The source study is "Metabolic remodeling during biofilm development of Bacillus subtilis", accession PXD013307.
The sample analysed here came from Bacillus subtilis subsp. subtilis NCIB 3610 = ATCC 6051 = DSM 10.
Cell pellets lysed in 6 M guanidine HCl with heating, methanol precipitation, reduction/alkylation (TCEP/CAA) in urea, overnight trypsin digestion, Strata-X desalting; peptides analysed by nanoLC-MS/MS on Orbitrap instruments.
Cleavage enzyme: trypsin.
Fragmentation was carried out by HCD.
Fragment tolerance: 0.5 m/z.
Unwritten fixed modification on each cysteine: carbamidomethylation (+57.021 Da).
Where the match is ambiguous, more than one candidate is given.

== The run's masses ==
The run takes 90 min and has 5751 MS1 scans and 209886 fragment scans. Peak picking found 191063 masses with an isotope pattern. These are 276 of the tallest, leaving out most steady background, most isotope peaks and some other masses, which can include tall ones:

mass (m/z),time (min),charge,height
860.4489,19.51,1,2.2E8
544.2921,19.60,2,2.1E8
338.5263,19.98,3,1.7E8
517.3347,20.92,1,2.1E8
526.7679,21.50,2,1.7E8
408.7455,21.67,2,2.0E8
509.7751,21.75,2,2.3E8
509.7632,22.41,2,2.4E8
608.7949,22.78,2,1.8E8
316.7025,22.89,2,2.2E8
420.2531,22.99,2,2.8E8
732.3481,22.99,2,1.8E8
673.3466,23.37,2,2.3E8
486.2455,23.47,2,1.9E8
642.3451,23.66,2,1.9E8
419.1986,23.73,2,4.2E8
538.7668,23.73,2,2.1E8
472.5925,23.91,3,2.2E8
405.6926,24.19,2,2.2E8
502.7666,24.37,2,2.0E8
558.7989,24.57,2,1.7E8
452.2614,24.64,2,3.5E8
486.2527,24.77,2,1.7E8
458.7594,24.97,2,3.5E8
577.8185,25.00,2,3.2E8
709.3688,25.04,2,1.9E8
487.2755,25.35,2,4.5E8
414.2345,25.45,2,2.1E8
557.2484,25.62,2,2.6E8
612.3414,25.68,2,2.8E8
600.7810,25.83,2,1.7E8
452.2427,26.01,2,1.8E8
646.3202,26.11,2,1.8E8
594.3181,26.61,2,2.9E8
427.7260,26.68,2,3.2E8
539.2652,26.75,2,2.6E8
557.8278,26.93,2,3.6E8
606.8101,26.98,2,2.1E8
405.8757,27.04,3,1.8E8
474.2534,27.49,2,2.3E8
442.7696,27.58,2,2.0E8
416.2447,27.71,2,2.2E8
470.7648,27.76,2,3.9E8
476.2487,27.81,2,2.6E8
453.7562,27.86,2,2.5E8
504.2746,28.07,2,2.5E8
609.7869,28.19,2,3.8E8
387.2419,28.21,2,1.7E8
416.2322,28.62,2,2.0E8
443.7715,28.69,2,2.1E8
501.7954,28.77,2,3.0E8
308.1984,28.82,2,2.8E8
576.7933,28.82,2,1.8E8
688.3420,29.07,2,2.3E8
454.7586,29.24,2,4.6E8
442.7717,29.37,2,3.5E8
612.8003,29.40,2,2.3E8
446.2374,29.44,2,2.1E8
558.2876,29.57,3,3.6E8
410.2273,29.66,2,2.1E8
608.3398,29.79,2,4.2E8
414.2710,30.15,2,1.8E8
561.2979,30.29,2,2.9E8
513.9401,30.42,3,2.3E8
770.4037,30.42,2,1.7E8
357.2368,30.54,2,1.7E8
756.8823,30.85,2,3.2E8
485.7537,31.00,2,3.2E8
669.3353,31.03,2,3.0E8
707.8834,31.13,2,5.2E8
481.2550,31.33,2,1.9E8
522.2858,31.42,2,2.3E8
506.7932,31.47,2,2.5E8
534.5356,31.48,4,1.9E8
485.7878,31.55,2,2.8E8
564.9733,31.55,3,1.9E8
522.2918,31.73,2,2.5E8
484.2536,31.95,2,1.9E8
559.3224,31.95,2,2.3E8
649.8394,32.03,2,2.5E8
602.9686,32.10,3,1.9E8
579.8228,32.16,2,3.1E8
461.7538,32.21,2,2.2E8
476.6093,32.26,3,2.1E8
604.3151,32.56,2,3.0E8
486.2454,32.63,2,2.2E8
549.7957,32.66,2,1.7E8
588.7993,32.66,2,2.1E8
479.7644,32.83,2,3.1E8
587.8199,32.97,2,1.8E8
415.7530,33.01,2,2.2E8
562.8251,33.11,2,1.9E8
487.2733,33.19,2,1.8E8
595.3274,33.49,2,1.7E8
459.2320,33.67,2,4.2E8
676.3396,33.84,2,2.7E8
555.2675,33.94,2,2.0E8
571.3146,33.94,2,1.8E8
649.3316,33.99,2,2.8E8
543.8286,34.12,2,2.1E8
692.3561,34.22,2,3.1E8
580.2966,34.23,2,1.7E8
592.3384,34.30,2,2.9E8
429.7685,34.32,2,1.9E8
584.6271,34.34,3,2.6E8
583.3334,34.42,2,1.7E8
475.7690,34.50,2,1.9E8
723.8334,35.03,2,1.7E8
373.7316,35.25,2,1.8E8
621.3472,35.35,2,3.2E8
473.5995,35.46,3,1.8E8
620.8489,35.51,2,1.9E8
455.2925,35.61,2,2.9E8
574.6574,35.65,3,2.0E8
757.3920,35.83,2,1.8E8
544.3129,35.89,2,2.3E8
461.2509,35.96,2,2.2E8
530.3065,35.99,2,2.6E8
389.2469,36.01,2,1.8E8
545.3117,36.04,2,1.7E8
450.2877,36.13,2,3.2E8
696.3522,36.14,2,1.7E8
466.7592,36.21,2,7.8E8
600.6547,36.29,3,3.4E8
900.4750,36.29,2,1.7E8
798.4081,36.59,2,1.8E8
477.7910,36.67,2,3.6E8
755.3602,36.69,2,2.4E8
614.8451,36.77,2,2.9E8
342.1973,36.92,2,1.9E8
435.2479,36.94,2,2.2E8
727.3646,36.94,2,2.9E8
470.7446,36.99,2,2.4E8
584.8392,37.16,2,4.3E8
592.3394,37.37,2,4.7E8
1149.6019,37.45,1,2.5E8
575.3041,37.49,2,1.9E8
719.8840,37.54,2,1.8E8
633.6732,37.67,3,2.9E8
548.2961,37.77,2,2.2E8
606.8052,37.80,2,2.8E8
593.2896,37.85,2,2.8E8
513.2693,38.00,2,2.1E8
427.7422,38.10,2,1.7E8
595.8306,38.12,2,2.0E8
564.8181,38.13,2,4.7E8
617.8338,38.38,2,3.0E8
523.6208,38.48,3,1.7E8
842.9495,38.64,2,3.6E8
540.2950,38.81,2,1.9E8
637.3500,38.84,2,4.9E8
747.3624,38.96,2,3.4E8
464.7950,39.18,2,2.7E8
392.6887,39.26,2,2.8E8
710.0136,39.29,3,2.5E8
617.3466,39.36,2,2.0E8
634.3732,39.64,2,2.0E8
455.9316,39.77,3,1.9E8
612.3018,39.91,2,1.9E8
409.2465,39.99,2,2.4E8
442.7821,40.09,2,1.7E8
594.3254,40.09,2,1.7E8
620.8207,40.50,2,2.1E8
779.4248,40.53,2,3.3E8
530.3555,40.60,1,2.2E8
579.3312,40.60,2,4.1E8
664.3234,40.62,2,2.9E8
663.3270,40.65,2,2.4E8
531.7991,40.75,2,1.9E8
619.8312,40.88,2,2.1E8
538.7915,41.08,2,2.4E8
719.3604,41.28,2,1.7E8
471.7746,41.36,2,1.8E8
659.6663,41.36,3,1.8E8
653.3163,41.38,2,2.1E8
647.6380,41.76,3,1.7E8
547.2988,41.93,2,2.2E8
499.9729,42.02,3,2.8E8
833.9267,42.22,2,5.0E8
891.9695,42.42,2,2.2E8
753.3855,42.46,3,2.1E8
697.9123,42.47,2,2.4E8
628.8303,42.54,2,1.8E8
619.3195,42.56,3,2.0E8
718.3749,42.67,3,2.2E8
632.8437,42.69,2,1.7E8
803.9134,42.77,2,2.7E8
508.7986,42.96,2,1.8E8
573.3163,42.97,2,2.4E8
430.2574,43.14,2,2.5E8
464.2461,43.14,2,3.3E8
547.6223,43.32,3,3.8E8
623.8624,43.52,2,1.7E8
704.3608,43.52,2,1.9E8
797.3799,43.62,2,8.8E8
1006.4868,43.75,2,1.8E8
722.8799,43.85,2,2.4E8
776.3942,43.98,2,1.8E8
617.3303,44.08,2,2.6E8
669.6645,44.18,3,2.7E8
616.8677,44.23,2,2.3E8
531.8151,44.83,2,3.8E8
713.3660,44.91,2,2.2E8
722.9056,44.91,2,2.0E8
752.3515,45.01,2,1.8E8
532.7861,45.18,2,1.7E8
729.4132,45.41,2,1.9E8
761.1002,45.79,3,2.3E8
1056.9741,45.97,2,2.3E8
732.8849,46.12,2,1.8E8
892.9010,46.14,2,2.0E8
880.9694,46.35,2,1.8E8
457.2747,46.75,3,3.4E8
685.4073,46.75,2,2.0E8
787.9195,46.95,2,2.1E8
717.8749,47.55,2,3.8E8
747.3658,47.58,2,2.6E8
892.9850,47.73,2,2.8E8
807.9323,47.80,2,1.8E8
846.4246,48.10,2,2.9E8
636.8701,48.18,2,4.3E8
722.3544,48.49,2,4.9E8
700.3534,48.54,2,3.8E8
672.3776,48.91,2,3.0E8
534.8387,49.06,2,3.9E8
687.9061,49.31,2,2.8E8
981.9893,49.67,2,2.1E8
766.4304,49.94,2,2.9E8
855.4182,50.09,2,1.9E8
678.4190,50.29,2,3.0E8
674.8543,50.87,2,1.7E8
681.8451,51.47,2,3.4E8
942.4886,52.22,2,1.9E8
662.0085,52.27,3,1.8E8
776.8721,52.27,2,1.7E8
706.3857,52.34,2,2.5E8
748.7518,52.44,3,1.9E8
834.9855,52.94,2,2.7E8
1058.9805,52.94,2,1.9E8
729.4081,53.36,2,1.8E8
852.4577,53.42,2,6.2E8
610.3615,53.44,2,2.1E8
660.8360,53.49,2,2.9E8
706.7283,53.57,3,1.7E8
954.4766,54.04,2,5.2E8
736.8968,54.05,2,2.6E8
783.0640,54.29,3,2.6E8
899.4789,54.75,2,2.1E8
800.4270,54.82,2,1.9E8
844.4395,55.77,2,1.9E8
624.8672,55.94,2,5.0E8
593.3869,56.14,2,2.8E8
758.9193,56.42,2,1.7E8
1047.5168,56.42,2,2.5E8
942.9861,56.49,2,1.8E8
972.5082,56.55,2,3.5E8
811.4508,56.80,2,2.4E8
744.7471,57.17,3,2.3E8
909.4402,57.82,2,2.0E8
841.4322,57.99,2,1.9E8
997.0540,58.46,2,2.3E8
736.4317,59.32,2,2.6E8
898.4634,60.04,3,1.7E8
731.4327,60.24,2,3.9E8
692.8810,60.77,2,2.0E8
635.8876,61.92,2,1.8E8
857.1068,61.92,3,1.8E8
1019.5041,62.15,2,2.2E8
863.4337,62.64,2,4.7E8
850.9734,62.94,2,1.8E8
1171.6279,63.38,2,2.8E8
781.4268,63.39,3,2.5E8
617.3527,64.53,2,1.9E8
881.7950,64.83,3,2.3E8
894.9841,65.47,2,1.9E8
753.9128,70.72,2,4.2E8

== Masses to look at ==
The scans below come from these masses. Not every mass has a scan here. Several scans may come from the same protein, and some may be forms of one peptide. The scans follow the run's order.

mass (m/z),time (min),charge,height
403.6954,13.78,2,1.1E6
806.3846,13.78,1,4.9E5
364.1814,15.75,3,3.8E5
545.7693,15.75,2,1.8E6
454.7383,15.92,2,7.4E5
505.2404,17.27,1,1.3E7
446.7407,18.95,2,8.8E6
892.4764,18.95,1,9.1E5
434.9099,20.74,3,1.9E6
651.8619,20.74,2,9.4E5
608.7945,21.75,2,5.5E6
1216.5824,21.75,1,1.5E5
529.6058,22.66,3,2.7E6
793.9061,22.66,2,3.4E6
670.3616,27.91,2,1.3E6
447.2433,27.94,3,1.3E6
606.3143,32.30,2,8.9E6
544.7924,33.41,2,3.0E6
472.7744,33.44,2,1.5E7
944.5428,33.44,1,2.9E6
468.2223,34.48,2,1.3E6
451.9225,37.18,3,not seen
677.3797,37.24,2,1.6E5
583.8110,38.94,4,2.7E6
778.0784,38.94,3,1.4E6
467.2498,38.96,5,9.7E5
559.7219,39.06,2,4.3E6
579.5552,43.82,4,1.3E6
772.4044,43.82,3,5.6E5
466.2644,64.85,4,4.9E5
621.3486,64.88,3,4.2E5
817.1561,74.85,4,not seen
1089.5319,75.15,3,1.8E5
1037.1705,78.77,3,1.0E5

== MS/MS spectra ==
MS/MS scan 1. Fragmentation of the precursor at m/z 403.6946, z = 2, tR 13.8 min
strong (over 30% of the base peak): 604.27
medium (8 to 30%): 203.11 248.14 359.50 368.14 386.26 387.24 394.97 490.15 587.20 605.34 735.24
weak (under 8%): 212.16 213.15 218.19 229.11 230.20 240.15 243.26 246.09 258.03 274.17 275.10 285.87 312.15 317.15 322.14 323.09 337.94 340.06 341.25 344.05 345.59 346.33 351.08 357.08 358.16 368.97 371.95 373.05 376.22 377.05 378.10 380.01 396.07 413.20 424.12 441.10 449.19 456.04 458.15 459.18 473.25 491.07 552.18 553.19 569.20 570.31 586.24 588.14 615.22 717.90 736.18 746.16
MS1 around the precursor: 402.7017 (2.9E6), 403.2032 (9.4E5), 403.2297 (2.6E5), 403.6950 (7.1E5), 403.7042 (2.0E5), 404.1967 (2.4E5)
Rank 1: AMNNQTK
ID confidence: high, 90%
Could also be: none
Marked peaks: b2 = 203.11; y2 = 248.14; y6 2+ = 368.14; y3 = 376.22; y3 isotope = 377.05; prec-H2O 2+ = 394.97; y4-NH3 = 473.25; y4 = 490.15; y4 isotope = 491.07; y5-H2O = 586.24; y5-NH3 = 587.20; y5-NH3 isotope = 588.14; y5 = 604.27; y5 isotope = 605.34; y6 = 735.24; y6 isotope = 736.18

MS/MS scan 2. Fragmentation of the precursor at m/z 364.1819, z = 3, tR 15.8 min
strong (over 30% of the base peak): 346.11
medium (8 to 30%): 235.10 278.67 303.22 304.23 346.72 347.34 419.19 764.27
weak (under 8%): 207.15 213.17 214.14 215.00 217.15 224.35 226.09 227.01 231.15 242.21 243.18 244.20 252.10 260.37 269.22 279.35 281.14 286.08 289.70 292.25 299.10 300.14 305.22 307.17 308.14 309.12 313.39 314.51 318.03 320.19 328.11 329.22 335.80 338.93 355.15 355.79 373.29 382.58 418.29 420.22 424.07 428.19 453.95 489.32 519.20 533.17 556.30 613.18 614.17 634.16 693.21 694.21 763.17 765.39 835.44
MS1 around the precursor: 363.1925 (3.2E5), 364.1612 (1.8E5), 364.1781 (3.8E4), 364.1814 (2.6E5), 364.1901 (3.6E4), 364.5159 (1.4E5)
Rank 1: IAAAACDDKR
ID confidence: very high, 99%
Could also be: none
Marked peaks: y2 = 303.22; y9 2+ = 489.32; y4 = 533.17; y5 = 693.21; y5 isotope = 694.21; y6 = 764.27; y6 isotope = 765.39; y7 = 835.44

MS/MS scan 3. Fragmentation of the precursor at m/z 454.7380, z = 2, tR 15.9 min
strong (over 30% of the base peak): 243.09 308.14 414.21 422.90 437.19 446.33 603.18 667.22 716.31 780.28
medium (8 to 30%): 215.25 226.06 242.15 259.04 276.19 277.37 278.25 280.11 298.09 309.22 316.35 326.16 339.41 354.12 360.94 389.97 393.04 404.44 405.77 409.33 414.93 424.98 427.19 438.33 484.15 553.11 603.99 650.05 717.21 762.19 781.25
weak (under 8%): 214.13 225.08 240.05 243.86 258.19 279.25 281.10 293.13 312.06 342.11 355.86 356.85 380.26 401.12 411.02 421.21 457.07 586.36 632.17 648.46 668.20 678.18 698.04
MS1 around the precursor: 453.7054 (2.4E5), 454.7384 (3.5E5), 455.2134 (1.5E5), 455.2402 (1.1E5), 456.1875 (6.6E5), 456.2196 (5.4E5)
Rank 1: KINQM(+15.99)MK
ID confidence: moderate, 80%
Could also be: KINQMM(+15.99)K, very low, 20%
Marked peaks for the first candidate: a2 = 214.13; b2-NH3 = 225.08; b2 = 242.15; y2 = 278.25; y3 = 424.98; b4 = 484.15; y4 = 553.11; y5 = 667.22; y5 isotope = 668.20; b6 = 762.19; y6 = 780.28; y6 isotope = 781.25

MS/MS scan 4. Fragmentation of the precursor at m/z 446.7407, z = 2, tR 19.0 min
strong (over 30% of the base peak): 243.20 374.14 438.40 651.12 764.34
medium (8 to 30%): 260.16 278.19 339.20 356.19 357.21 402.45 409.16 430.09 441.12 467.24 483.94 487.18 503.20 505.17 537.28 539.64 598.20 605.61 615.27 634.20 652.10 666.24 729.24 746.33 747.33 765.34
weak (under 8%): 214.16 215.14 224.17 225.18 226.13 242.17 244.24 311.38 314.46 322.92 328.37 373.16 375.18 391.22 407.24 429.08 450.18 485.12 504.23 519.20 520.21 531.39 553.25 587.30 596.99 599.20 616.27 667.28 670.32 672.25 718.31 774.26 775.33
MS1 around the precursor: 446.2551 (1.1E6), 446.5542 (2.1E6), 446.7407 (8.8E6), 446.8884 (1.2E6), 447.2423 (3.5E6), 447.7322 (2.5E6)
Rank 1: KINQMMK
ID confidence: very high, 99%
Could also be: none
Marked peaks: a2 = 214.16; b2-H2O = 224.17; b2-NH3 = 225.18; b2 = 242.17; y2 = 278.19; b3-NH3 = 339.20; b3 = 356.19; b3 isotope = 357.21; b6 2+ = 374.14; y3-H2O = 391.22; y3 = 409.16; b4-NH3 = 467.24; y4-H2O = 519.20; y4-NH3 = 520.21; y4 = 537.28; a5 = 587.30; b5-NH3 = 598.20; b5-NH3 isotope = 599.20; b5 = 615.27; b5 isotope = 616.27; y5-NH3 = 634.20; y5 = 651.12; y5 isotope = 652.10; a6 = 718.31; b6-NH3 = 729.24; b6 = 746.33; y6 = 764.34; y6 isotope = 765.34

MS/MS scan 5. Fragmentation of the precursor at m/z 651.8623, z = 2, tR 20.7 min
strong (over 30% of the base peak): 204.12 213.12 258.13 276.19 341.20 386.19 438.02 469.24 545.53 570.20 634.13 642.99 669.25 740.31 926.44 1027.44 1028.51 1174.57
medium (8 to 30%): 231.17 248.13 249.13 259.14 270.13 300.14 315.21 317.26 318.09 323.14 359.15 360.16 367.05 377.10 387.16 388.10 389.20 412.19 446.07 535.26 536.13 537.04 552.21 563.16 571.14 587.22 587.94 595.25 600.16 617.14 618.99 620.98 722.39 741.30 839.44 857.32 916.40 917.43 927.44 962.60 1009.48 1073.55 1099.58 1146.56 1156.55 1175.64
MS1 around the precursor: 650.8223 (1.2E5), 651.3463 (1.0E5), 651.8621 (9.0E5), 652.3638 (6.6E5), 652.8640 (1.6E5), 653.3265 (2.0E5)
Rank 1: KFTSVAVTGAHGK
ID confidence: very high, 99%
Could also be: none
Marked peaks: y2 = 204.12; a2 = 248.13; b2-H2O = 258.13; b2 = 276.19; y3-H2O = 323.14; y3 = 341.20; b3-H2O = 359.15; b3 = 377.10; y4 = 412.19; b4-H2O = 446.07; y5 = 469.24; a5 = 535.26; y6-H2O = 552.21; b5 = 563.16; y6 = 570.20; y6 isotope = 571.14; y12 2+ = 587.94; b6 = 634.13; prec-H2O 2+ = 642.99; y7 = 669.25; y8 = 740.31; y8 isotope = 741.30; y9 = 839.44; y10 = 926.44; y10 isotope = 927.44; b10 = 962.60; y11-H2O = 1009.48; y11 = 1027.44; y11 isotope = 1028.51; b11 = 1099.58; b12 = 1156.55; y12 = 1174.57; y12 isotope = 1175.64

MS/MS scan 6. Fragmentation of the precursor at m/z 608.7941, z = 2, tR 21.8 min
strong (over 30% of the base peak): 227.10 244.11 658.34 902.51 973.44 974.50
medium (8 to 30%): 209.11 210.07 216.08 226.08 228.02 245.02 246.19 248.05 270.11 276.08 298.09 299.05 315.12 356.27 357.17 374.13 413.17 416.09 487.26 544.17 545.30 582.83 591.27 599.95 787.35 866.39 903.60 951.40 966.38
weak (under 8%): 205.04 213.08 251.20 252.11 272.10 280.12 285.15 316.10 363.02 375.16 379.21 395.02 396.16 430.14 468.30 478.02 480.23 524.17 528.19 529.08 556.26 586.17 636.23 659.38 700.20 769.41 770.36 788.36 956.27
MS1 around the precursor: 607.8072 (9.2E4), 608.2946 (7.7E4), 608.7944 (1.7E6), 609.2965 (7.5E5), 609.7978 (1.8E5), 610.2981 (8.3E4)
Rank 1: DQADENGIQVK
ID confidence: very high, 99%
Could also be: none
Marked peaks: a2 = 216.08; b2-H2O = 226.08; b2-NH3 = 227.10; b2 = 244.11; y2 = 246.19; b3-NH3 = 298.09; b3 = 315.12; y3-H2O = 356.27; y3-NH3 = 357.17; y3 = 374.13; y3 isotope = 375.16; b4-NH3 = 413.17; b4 = 430.14; y4 = 487.26; y5 = 544.17; y5 isotope = 545.30; prec-H2O 2+ = 599.95; y6 = 658.34; y6 isotope = 659.38; y7-H2O = 769.41; y7 = 787.35; y7 isotope = 788.36; y8 = 902.51; y8 isotope = 903.60; y9 = 973.44; y9 isotope = 974.50

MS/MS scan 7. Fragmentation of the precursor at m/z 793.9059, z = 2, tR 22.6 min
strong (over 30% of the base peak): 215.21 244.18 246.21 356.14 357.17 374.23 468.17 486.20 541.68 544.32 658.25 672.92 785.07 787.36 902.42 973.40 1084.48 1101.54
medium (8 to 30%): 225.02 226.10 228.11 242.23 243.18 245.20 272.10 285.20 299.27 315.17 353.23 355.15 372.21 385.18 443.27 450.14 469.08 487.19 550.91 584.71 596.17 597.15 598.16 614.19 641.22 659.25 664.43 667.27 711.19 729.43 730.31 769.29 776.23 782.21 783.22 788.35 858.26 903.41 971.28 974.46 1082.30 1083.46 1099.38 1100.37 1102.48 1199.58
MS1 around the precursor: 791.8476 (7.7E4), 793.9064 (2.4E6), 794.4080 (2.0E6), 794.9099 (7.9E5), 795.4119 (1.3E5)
Compared with scan 6, the neutral mass is about 370.22 Da heavier. The peaks in common include scan 6's y2, y3, y5, y6, y7, y8 and y9. Moved by the same mass: scan 6's b2 to 614.19 (b5 here).
Rank 1: EIKDQADENGIQVK
ID confidence: very high, 99%
Could also be: none
Marked peaks: a2 = 215.21; b2-H2O = 225.02; y2-H2O = 228.11; y2 = 246.21; b3-H2O = 353.23; y3-H2O = 356.14; y3-NH3 = 357.17; y3 = 374.23; b4-H2O = 468.17; b4-H2O isotope = 469.08; b4 = 486.20; y5 = 544.32; b5-H2O = 596.17; b5 = 614.19; y6 = 658.25; y6 isotope = 659.25; b6-H2O = 667.27; y12 2+ = 672.92; y13 2+ = 729.43; prec-H2O 2+ = 785.07; y7 = 787.36; y7 isotope = 788.35; y8 = 902.42; y8 isotope = 903.41; y9 = 973.40; y9 isotope = 974.46; b10 = 1100.37; y10 = 1101.54; y10 isotope = 1102.48

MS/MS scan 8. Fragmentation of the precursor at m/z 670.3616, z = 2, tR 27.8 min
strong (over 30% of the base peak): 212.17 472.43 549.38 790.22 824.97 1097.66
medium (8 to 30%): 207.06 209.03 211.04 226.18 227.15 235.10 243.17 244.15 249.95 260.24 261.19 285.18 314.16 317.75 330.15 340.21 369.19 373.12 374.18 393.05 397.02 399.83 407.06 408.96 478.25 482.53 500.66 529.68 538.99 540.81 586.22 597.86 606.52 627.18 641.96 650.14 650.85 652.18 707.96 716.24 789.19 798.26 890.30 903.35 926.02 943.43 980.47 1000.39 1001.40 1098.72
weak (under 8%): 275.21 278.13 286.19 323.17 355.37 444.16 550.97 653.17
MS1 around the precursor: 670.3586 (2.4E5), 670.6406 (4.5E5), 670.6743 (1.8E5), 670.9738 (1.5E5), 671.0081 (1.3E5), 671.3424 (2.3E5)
Rank 1: KNPPINEQMLR
ID confidence: very high, 98%
Could also be: none
Marked peaks: b2 = 243.17; b3-NH3 = 323.17; b3 = 340.21; y8 2+ = 500.66; y9 2+ = 549.38; y6 = 790.22; y7 = 903.35; y8 = 1000.39; y8 isotope = 1001.40; y9 = 1097.66; y9 isotope = 1098.72

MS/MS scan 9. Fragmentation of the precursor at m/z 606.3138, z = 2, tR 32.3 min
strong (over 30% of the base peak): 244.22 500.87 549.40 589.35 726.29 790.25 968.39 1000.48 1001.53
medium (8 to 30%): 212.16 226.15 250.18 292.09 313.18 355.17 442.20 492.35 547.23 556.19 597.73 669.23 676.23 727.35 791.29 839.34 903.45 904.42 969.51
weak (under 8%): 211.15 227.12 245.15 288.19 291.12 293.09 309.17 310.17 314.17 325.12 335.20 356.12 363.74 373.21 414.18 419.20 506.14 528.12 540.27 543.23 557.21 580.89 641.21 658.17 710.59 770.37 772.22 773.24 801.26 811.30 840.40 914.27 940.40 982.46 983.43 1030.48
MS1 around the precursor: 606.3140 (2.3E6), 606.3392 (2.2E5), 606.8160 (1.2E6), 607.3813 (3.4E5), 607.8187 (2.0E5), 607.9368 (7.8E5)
Against scan 8, this peptide measures about 128.10 Da lighter. Shared peaks include that scan's y6, y7, y8, y8 2+ and y9 2+. Moved by the same mass: that scan's b3 to 212.16 (b2 here).
Rank 1: NPPINEQMLR
ID confidence: very high, 99%
Could also be: none
Marked peaks: b2 = 212.16; y2 = 288.19; b3-H2O = 291.12; b3-NH3 = 292.09; b3 = 309.17; y3 = 419.20; y8 2+ = 500.87; y4 = 547.23; y9 2+ = 549.40; y5 = 676.23; y6-NH3 = 773.24; y6 = 790.25; y6 isotope = 791.29; y7 = 903.45; y7 isotope = 904.42; y8-H2O = 982.46; y8-NH3 = 983.43; y8 = 1000.48; y8 isotope = 1001.53

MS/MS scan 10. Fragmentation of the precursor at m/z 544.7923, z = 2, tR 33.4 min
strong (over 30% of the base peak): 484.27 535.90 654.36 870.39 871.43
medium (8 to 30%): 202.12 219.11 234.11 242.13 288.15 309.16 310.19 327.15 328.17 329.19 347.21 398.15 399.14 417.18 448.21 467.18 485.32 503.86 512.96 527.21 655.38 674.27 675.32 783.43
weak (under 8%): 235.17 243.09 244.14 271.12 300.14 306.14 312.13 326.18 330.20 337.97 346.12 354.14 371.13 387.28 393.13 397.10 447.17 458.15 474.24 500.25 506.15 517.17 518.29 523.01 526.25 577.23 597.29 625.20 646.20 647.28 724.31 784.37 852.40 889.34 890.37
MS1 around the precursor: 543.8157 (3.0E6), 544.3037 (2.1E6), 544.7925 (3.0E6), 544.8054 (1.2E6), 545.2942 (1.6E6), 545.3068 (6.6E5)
Rank 1: AM(+15.99)SEGIPVIR
ID confidence: very high, 99%
Could also be: none
Marked peaks: b2 = 219.11; y2-NH3 = 271.12; y2 = 288.15; b3 = 306.14; y6 2+ = 328.17; y3 = 387.28; b4-H2O = 417.18; y4-NH3 = 467.18; y4 = 484.27; y4 isotope = 485.32; prec-H2O 2+ = 535.90; a6 = 577.23; y5 = 597.29; y6 = 654.36; y6 isotope = 655.38; a7 = 674.27; y7 = 783.43; y7 isotope = 784.37; y8-H2O = 852.40; y8 = 870.39; y8 isotope = 871.43

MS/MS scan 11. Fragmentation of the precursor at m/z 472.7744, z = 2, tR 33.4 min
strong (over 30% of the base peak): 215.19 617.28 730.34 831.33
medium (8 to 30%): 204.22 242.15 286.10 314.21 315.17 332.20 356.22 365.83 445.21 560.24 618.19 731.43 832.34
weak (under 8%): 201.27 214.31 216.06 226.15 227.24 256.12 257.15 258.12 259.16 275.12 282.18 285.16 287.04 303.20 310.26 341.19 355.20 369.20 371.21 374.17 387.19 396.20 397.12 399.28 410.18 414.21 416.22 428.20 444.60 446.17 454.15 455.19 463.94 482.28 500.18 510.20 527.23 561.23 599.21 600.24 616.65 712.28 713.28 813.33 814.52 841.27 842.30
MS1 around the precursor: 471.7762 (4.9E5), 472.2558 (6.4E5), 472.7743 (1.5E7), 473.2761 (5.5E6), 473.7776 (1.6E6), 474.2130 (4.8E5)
Rank 1: LTIGDLQGK
ID confidence: very high, 99%
Could also be: none
Marked peaks: y2 = 204.22; b2 = 215.19; b3-H2O = 310.26; y3-H2O = 314.21; y3-NH3 = 315.17; y3 = 332.20; y7 2+ = 365.83; y4-NH3 = 428.20; y4 = 445.21; y4 isotope = 446.17; b5-H2O = 482.28; b5 = 500.18; y5 = 560.24; y5 isotope = 561.23; y6-NH3 = 600.24; y6 = 617.28; y6 isotope = 618.19; y7 = 730.34; y7 isotope = 731.43; y8 = 831.33; y8 isotope = 832.34

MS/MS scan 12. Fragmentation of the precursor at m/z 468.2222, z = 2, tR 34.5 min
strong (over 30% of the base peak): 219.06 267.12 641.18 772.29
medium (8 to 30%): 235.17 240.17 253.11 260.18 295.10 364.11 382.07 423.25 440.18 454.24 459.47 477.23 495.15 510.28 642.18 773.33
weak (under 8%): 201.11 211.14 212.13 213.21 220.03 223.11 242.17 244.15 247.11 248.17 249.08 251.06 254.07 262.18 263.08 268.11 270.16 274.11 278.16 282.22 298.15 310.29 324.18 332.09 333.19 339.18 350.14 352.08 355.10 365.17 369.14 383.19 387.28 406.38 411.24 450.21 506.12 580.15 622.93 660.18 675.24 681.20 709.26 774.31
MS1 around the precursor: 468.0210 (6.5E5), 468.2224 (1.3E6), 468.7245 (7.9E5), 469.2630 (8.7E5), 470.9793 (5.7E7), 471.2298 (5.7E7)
Rank 1: YMMSYLK
ID confidence: very high, 99%
Could also be: none
Marked peaks: y2-H2O = 242.17; y2 = 260.18; a2 = 267.12; b2 = 295.10; y3 = 423.25; prec-H2O 2+ = 459.47; b4-H2O = 495.15; y4 = 510.28; y5 = 641.18; y5 isotope = 642.18; y6 = 772.29; y6 isotope = 773.33

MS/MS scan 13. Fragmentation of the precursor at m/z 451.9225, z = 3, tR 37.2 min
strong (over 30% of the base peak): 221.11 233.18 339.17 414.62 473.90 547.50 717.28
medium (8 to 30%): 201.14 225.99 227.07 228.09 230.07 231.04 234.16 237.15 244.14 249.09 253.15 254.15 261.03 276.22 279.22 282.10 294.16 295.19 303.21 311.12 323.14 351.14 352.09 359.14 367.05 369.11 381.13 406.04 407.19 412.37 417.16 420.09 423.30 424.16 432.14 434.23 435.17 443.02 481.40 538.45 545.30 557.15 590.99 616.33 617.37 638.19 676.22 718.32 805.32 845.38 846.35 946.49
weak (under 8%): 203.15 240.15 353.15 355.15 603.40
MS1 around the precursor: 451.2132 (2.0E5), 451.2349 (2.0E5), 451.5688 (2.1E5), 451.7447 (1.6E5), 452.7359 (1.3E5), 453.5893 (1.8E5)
Rank 1: FIFTQTALEKR
ID confidence: very high, 99%
Could also be: none
Marked peaks: a2 = 233.18; b2 = 261.03; y2 = 303.21; y6 2+ = 359.14; y7 2+ = 423.30; y3 = 432.14; y8 2+ = 473.90; y4 = 545.30; y9 2+ = 547.50; y5 = 616.33; y5 isotope = 617.37; y6 = 717.28; y6 isotope = 718.32; y7 = 845.38; y7 isotope = 846.35; y8 = 946.49

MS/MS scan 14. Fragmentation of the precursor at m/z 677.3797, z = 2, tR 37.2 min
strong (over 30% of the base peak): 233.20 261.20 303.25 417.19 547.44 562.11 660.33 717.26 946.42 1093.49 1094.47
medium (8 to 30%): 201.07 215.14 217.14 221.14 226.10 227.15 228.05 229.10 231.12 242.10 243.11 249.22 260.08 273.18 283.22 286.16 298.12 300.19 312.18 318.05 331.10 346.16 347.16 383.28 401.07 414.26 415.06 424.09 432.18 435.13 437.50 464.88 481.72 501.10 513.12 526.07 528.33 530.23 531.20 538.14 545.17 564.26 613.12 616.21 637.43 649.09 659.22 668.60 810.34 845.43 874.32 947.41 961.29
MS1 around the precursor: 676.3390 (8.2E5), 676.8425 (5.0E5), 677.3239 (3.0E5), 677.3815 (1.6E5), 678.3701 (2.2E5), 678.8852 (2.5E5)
The same neutral mass as scan 13, at another charge and at about the same time. Recurring here: that scan's y2, y3, y4, y5, y6, y7, y8 and y9 2+.
Rank 1: FIFTQTALEKR
ID confidence: very high, 99%
Could also be: none
Marked peaks: a2 = 233.20; b2-H2O = 243.11; b2 = 261.20; y2-NH3 = 286.16; y2 = 303.25; y3 = 432.18; y4 = 545.17; y9 2+ = 547.44; y5 = 616.21; b5 = 637.43; prec-H2O 2+ = 668.60; y6 = 717.26; y7 = 845.43; y8 = 946.42; y8 isotope = 947.41; y9 = 1093.49; y9 isotope = 1094.47

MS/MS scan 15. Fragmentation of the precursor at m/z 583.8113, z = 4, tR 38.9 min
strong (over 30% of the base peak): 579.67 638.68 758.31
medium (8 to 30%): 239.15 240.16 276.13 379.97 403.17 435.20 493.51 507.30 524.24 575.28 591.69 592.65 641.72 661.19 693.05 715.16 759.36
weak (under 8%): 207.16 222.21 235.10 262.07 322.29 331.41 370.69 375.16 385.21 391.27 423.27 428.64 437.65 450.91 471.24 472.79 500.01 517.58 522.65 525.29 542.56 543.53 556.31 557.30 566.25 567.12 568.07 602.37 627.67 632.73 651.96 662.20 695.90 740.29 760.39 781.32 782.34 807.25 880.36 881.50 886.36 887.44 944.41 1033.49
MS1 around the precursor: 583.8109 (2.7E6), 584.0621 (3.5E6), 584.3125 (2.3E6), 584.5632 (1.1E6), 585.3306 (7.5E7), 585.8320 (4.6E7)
Rank 1: QKYPDREIVAVFQPHTFTR
ID confidence: very high, 99%
Could also be: none
Marked peaks: b2-H2O = 239.15; b2-NH3 = 240.16; y2 = 276.13; y6 2+ = 379.97; b3-NH3 = 403.17; y3 = 423.27; y11 3+ = 435.20; y4-NH3 = 507.30; y4 = 524.24; y4 isotope = 525.29; prec-H2O 4+ = 579.67; b10-H2O 2+ = 591.69; y10 2+ = 602.37; y16 3+ = 638.68; b11-H2O 2+ or b11-NH3 2+ = 641.72; y11 2+ = 651.96; y5 = 661.19; y5 isotope = 662.20; y17 3+ = 693.05; y6 = 758.31; y6 isotope = 759.36; y7 = 886.36; y8 = 1033.49

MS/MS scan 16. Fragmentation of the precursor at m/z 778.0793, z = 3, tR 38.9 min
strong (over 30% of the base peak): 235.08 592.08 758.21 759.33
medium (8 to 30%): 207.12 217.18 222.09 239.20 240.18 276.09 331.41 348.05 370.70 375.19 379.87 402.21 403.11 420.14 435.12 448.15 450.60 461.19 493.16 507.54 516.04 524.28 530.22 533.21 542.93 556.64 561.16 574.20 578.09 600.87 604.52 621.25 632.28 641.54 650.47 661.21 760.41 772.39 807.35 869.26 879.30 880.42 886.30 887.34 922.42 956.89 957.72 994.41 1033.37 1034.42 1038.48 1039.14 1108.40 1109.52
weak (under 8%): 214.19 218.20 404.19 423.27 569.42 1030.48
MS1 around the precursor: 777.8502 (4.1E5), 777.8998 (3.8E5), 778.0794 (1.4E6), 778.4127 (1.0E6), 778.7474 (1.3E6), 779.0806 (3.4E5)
Same neutral mass as scan 15, in a different charge state and at about the same time. Shared peaks include that scan's y2, y3, y4, y5, y6, y7 and y8.
Rank 1: QKYPDREIVAVFQPHTFTR
ID confidence: very high, 99%
Could also be: none
Marked peaks: y2 = 276.09; b3-NH3 = 403.11; b3 = 420.14; y3 = 423.27; y4 = 524.28; b10-H2O 2+ or b10-NH3 2+ = 592.08; b10 2+ = 600.87; b5 = 632.28; b11 2+ = 650.47; y5 = 661.21; y6 = 758.21; y6 isotope = 759.33; y7-NH3 = 869.26; y7 = 886.30; y7 isotope = 887.34; y16 2+ = 956.89; b8 = 1030.48; y8 = 1033.37; y8 isotope = 1034.42; y17 2+ = 1038.48

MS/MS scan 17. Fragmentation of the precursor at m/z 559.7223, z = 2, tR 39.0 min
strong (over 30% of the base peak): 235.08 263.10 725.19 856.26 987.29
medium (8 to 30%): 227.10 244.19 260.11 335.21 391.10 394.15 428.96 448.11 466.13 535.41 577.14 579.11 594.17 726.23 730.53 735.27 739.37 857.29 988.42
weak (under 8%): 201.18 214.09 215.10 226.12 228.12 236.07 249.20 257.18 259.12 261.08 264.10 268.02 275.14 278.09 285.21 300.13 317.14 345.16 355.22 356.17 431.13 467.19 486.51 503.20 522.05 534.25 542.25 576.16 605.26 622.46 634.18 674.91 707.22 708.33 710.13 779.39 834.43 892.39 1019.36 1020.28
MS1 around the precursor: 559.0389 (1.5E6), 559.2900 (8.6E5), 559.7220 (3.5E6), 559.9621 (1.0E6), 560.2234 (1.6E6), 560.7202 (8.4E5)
Rank 1: MMMMQMGMK
ID confidence: very high, 99%
Could also be: none
Marked peaks: a2 = 235.08; y2-H2O = 260.11; b2 = 263.10; y2 = 278.09; y3-H2O = 317.14; y3 = 335.21; b3 = 394.15; y4-H2O = 448.11; y4 = 466.13; y4 isotope = 467.19; y5-H2O = 576.16; y5-NH3 = 577.14; y5 = 594.17; y6-H2O = 707.22; y6 = 725.19; y6 isotope = 726.23; y7 = 856.26; y7 isotope = 857.29; y8 = 987.29; y8 isotope = 988.42

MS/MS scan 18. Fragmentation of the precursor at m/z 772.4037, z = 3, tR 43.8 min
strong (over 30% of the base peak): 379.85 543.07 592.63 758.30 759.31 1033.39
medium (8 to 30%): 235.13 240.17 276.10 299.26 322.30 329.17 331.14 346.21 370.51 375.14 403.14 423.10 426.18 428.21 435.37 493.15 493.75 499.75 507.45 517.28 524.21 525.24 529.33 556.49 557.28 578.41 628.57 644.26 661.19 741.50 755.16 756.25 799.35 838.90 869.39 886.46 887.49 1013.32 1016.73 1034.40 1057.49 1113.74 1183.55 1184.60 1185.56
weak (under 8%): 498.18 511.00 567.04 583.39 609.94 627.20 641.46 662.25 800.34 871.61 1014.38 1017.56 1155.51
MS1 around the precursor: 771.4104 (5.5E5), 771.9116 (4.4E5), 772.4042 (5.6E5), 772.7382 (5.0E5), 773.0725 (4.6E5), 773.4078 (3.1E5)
Relative to scan 16, this peptide measures about 17.03 Da lighter. The peaks in common include that scan's y2, y3, y4, y5, y6, y7 and y8. Moved by the same mass, divided by the ion's charge: that scan's b3 to 403.14, b8 to 1013.32, b10 2+ to 592.63.
Rank 1: (-17.03)-QKYPDREIVAVFQPHTFTR
ID confidence: very high, 99%
Could also be: none
Marked peaks: b2 = 240.17; y2 = 276.10; y5 2+ = 331.14; a3 = 375.14; y6 2+ = 379.85; b3 = 403.14; y3 = 423.10; b8 2+ = 507.45; y8 2+ = 517.28; y4 = 524.21; y4 isotope = 525.24; y9 2+ = 567.04; b10-H2O 2+ = 583.39; b10 2+ = 592.63; y5-NH3 = 644.26; y5 = 661.19; y5 isotope = 662.25; y6 = 758.30; y7-NH3 = 869.39; y7 = 886.46; b8 = 1013.32; b8 isotope = 1014.38; y8 = 1033.39; y8 isotope = 1034.40; a10 = 1155.51; b10 = 1183.55; b10 isotope = 1184.60

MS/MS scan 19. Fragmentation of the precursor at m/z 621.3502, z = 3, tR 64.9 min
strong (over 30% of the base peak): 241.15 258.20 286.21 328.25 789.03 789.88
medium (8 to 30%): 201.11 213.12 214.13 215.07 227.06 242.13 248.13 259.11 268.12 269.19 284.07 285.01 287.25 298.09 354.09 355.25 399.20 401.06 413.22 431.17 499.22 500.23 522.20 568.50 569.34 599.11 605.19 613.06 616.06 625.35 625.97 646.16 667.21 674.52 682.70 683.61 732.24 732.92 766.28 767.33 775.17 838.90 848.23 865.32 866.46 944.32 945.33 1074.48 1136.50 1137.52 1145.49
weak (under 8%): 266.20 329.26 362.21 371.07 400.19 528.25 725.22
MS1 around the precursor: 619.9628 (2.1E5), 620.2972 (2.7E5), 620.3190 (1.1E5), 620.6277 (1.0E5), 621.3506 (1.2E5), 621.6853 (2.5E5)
Rank 1: WVLVDLGDVVVHVFHK
ID confidence: very high, 99%
Could also be: none
Marked peaks: a2 = 258.20; b2-H2O = 268.12; y2 = 284.07; b2 = 286.21; a3 = 371.07; b3 = 399.20; y3 = 431.17; b9 2+ = 499.22; b5 = 613.06; y11 2+ = 625.35; y5 = 667.21; y12 2+ = 682.70; y13 2+ = 732.24; y6 = 766.28; y6 isotope = 767.33; y14 2+ = 789.03; y15 2+ = 838.90; y7 = 865.32; y10 = 1136.50

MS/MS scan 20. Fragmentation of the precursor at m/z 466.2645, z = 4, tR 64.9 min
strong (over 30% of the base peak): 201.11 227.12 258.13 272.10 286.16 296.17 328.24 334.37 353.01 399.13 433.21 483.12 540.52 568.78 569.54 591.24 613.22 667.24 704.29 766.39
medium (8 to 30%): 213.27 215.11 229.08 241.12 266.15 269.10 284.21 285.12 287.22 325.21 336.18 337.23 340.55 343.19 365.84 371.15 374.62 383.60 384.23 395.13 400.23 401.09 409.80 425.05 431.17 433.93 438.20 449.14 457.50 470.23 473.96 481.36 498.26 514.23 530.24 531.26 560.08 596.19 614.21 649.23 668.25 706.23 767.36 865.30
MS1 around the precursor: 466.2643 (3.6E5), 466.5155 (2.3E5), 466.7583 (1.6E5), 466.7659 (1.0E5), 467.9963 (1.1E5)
The same neutral mass as scan 19, at another charge and at about the same time. Recurring here: scan 19's b2, b3, b5, y2, y3, y5, y6 and y7.
Rank 1: WVLVDLGDVVVHVFHK
ID confidence: very high, 99%
Could also be: none
Marked peaks: a2 = 258.13; y2 = 284.21; b2 = 286.16; a3 = 371.15; b3 = 399.13; b3 isotope = 400.23; y3 = 431.17; y7 2+ = 433.21; a4 = 470.23; y8 2+ = 483.12; b4 = 498.26; y4 = 530.24; y9 2+ = 540.52; y10 2+ = 568.78; b5 = 613.22; b5 isotope = 614.21; y5-H2O = 649.23; y5 = 667.24; y5 isotope = 668.25; y6 = 766.39; y6 isotope = 767.36; y7 = 865.30

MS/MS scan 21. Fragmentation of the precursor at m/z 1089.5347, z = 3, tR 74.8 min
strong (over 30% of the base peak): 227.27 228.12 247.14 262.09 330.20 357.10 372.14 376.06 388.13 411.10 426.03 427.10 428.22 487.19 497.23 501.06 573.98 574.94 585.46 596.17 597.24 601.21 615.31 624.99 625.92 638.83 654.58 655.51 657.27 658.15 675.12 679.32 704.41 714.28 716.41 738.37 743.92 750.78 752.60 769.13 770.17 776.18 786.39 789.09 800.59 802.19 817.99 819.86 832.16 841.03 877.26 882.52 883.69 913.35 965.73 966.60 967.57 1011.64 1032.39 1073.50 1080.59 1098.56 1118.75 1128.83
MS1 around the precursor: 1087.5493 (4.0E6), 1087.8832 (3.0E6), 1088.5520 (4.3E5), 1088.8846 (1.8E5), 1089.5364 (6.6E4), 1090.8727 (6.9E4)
Rank 1: RAEDILALDMEGISLVADYFLICHGNSDK at M+1
ID confidence: low, 50%
Could also be: none
Marked peaks: y2 = 262.09; b3 = 357.10; y6 = 657.27; y14 2+ = 819.86; b8 = 882.52; b8 isotope = 883.69

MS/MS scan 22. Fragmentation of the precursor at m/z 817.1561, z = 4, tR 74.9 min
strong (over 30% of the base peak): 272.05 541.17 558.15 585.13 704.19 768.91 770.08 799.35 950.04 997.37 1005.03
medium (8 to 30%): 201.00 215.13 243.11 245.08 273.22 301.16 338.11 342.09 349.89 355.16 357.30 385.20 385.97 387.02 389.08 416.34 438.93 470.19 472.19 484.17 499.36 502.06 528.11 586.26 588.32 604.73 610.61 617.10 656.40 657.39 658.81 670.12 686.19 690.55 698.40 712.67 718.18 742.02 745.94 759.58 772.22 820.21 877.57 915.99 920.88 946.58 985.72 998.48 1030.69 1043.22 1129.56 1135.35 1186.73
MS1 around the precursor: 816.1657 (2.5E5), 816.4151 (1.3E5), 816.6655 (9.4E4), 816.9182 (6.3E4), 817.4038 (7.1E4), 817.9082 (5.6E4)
Rank 1: RAEDILALDMEGISLVADYFLICHGNSDK
ID confidence: high, 90%
Could also be: none
Marked peaks: y2-NH3 = 245.08; b6 2+ = 349.89; b3 = 357.30; b7 2+ = 385.20; b4 = 472.19; b9 2+ = 499.36; b5 = 585.13; y6 = 657.39; b6 = 698.40; y14 2+ = 820.21; b9 = 997.37; b9 isotope = 998.48; y18 2+ = 1005.03; y20 2+ = 1135.35

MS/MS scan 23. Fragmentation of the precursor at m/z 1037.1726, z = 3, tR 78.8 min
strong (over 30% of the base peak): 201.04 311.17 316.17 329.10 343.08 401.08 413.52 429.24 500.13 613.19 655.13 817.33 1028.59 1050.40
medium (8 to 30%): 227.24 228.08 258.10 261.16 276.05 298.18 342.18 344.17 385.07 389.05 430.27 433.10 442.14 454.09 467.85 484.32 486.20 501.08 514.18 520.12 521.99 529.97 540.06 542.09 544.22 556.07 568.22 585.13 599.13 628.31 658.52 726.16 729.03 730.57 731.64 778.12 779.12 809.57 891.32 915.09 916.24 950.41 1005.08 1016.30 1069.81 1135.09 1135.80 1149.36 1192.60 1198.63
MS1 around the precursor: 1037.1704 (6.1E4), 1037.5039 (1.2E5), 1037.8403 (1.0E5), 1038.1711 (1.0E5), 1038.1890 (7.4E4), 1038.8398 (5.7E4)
Against scan 22, this peptide measures about 156.10 Da lighter. Shared peaks include scan 22's y18 2+ and y20 2+. Shifted by that mass: scan 22's b3 to 201.04 (b2 here), b4 to 316.17 (b3 here), b5 to 429.24 (b4 here), b6 to 542.09 (b5 here).
Rank 1: AEDILALDMEGISLVADYFLICHGNSDK
ID confidence: high, 90%
Could also be: none
Marked peaks: b2 = 201.04; b3 = 316.17; y6 2+ = 329.10; b4 = 429.24; b4 isotope = 430.27; y5 = 520.12; b5 = 542.09; b6 = 613.19; y7 = 817.33; y18 2+ = 1005.08; y19 2+ = 1069.81; y20 2+ = 1135.09; y21 2+ = 1192.60

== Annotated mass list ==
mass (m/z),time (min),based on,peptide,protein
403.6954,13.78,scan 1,AMNNQTK,yneF
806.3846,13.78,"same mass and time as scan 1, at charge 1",AMNNQTK,yneF
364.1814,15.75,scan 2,IAAAACDDKR,rsfS
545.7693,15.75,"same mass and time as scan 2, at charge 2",IAAAACDDKR,rsfS
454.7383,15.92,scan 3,KINQM(+15.99)MK (site uncertain),yneF
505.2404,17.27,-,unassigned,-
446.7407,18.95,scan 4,KINQMMK,yneF
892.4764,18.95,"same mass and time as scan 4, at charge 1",KINQMMK,yneF
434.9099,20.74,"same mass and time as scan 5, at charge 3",KFTSVAVTGAHGK,murC
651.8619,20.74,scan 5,KFTSVAVTGAHGK,murC
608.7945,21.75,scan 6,DQADENGIQVK,rsfS
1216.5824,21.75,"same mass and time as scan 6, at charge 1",DQADENGIQVK,rsfS
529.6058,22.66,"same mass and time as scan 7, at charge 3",EIKDQADENGIQVK,rsfS
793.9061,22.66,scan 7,EIKDQADENGIQVK,rsfS
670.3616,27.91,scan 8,KNPPINEQMLR,yneF
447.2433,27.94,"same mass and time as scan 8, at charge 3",KNPPINEQMLR,yneF
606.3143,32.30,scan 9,NPPINEQMLR,yneF
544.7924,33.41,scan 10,AM(+15.99)SEGIPVIR,murC
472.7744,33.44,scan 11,LTIGDLQGK,murC
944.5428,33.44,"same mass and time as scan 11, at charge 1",LTIGDLQGK,murC
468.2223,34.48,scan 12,YMMSYLK,yneF
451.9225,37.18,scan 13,FIFTQTALEKR,murC
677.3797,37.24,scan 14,FIFTQTALEKR,murC
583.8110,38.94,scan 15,QKYPDREIVAVFQPHTFTR,murC
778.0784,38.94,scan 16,QKYPDREIVAVFQPHTFTR,murC
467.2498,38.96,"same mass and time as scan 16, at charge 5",QKYPDREIVAVFQPHTFTR,murC
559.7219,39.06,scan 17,MMMMQMGMK,yneF
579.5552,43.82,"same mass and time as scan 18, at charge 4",(-17.03)-QKYPDREIVAVFQPHTFTR,murC
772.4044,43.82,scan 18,(-17.03)-QKYPDREIVAVFQPHTFTR,murC
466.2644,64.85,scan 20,WVLVDLGDVVVHVFHK,rsfS
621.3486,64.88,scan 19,WVLVDLGDVVVHVFHK,rsfS
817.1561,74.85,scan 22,RAEDILALDMEGISLVADYFLICHGNSDK,rsfS
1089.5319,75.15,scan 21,RAEDILALDMEGISLVADYFLICHGNSDK at M+1 (uncertain),"rsfS, if the peptide is right"
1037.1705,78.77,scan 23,AEDILALDMEGISLVADYFLICHGNSDK,rsfS

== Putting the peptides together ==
- Scans 1, 3, 4, 8, 9, 12 and 17: 6 peptides of UPF0154 protein YneF (yneF, P45708). These scans cover residues 28-54 and 59-72 of its 72 residues.
- Scans 2, 6, 7, 19, 20, 22 and 23: 6 peptides of Ribosomal silencing factor RsfS (rsfS, P54457). These scans cover residues 9-46, 54-67 and 77-92 of its 118 residues. Scan 21 may belong here too.
- Scans 5, 10, 11, 13, 14, 15, 16 and 18: 5 peptides of UDP-N-acetylmuramate--L-alanine ligase (murC, P40778). These scans cover residues 36-46, 80-89, 100-112, 329-347 and 381-389 of its 432 residues.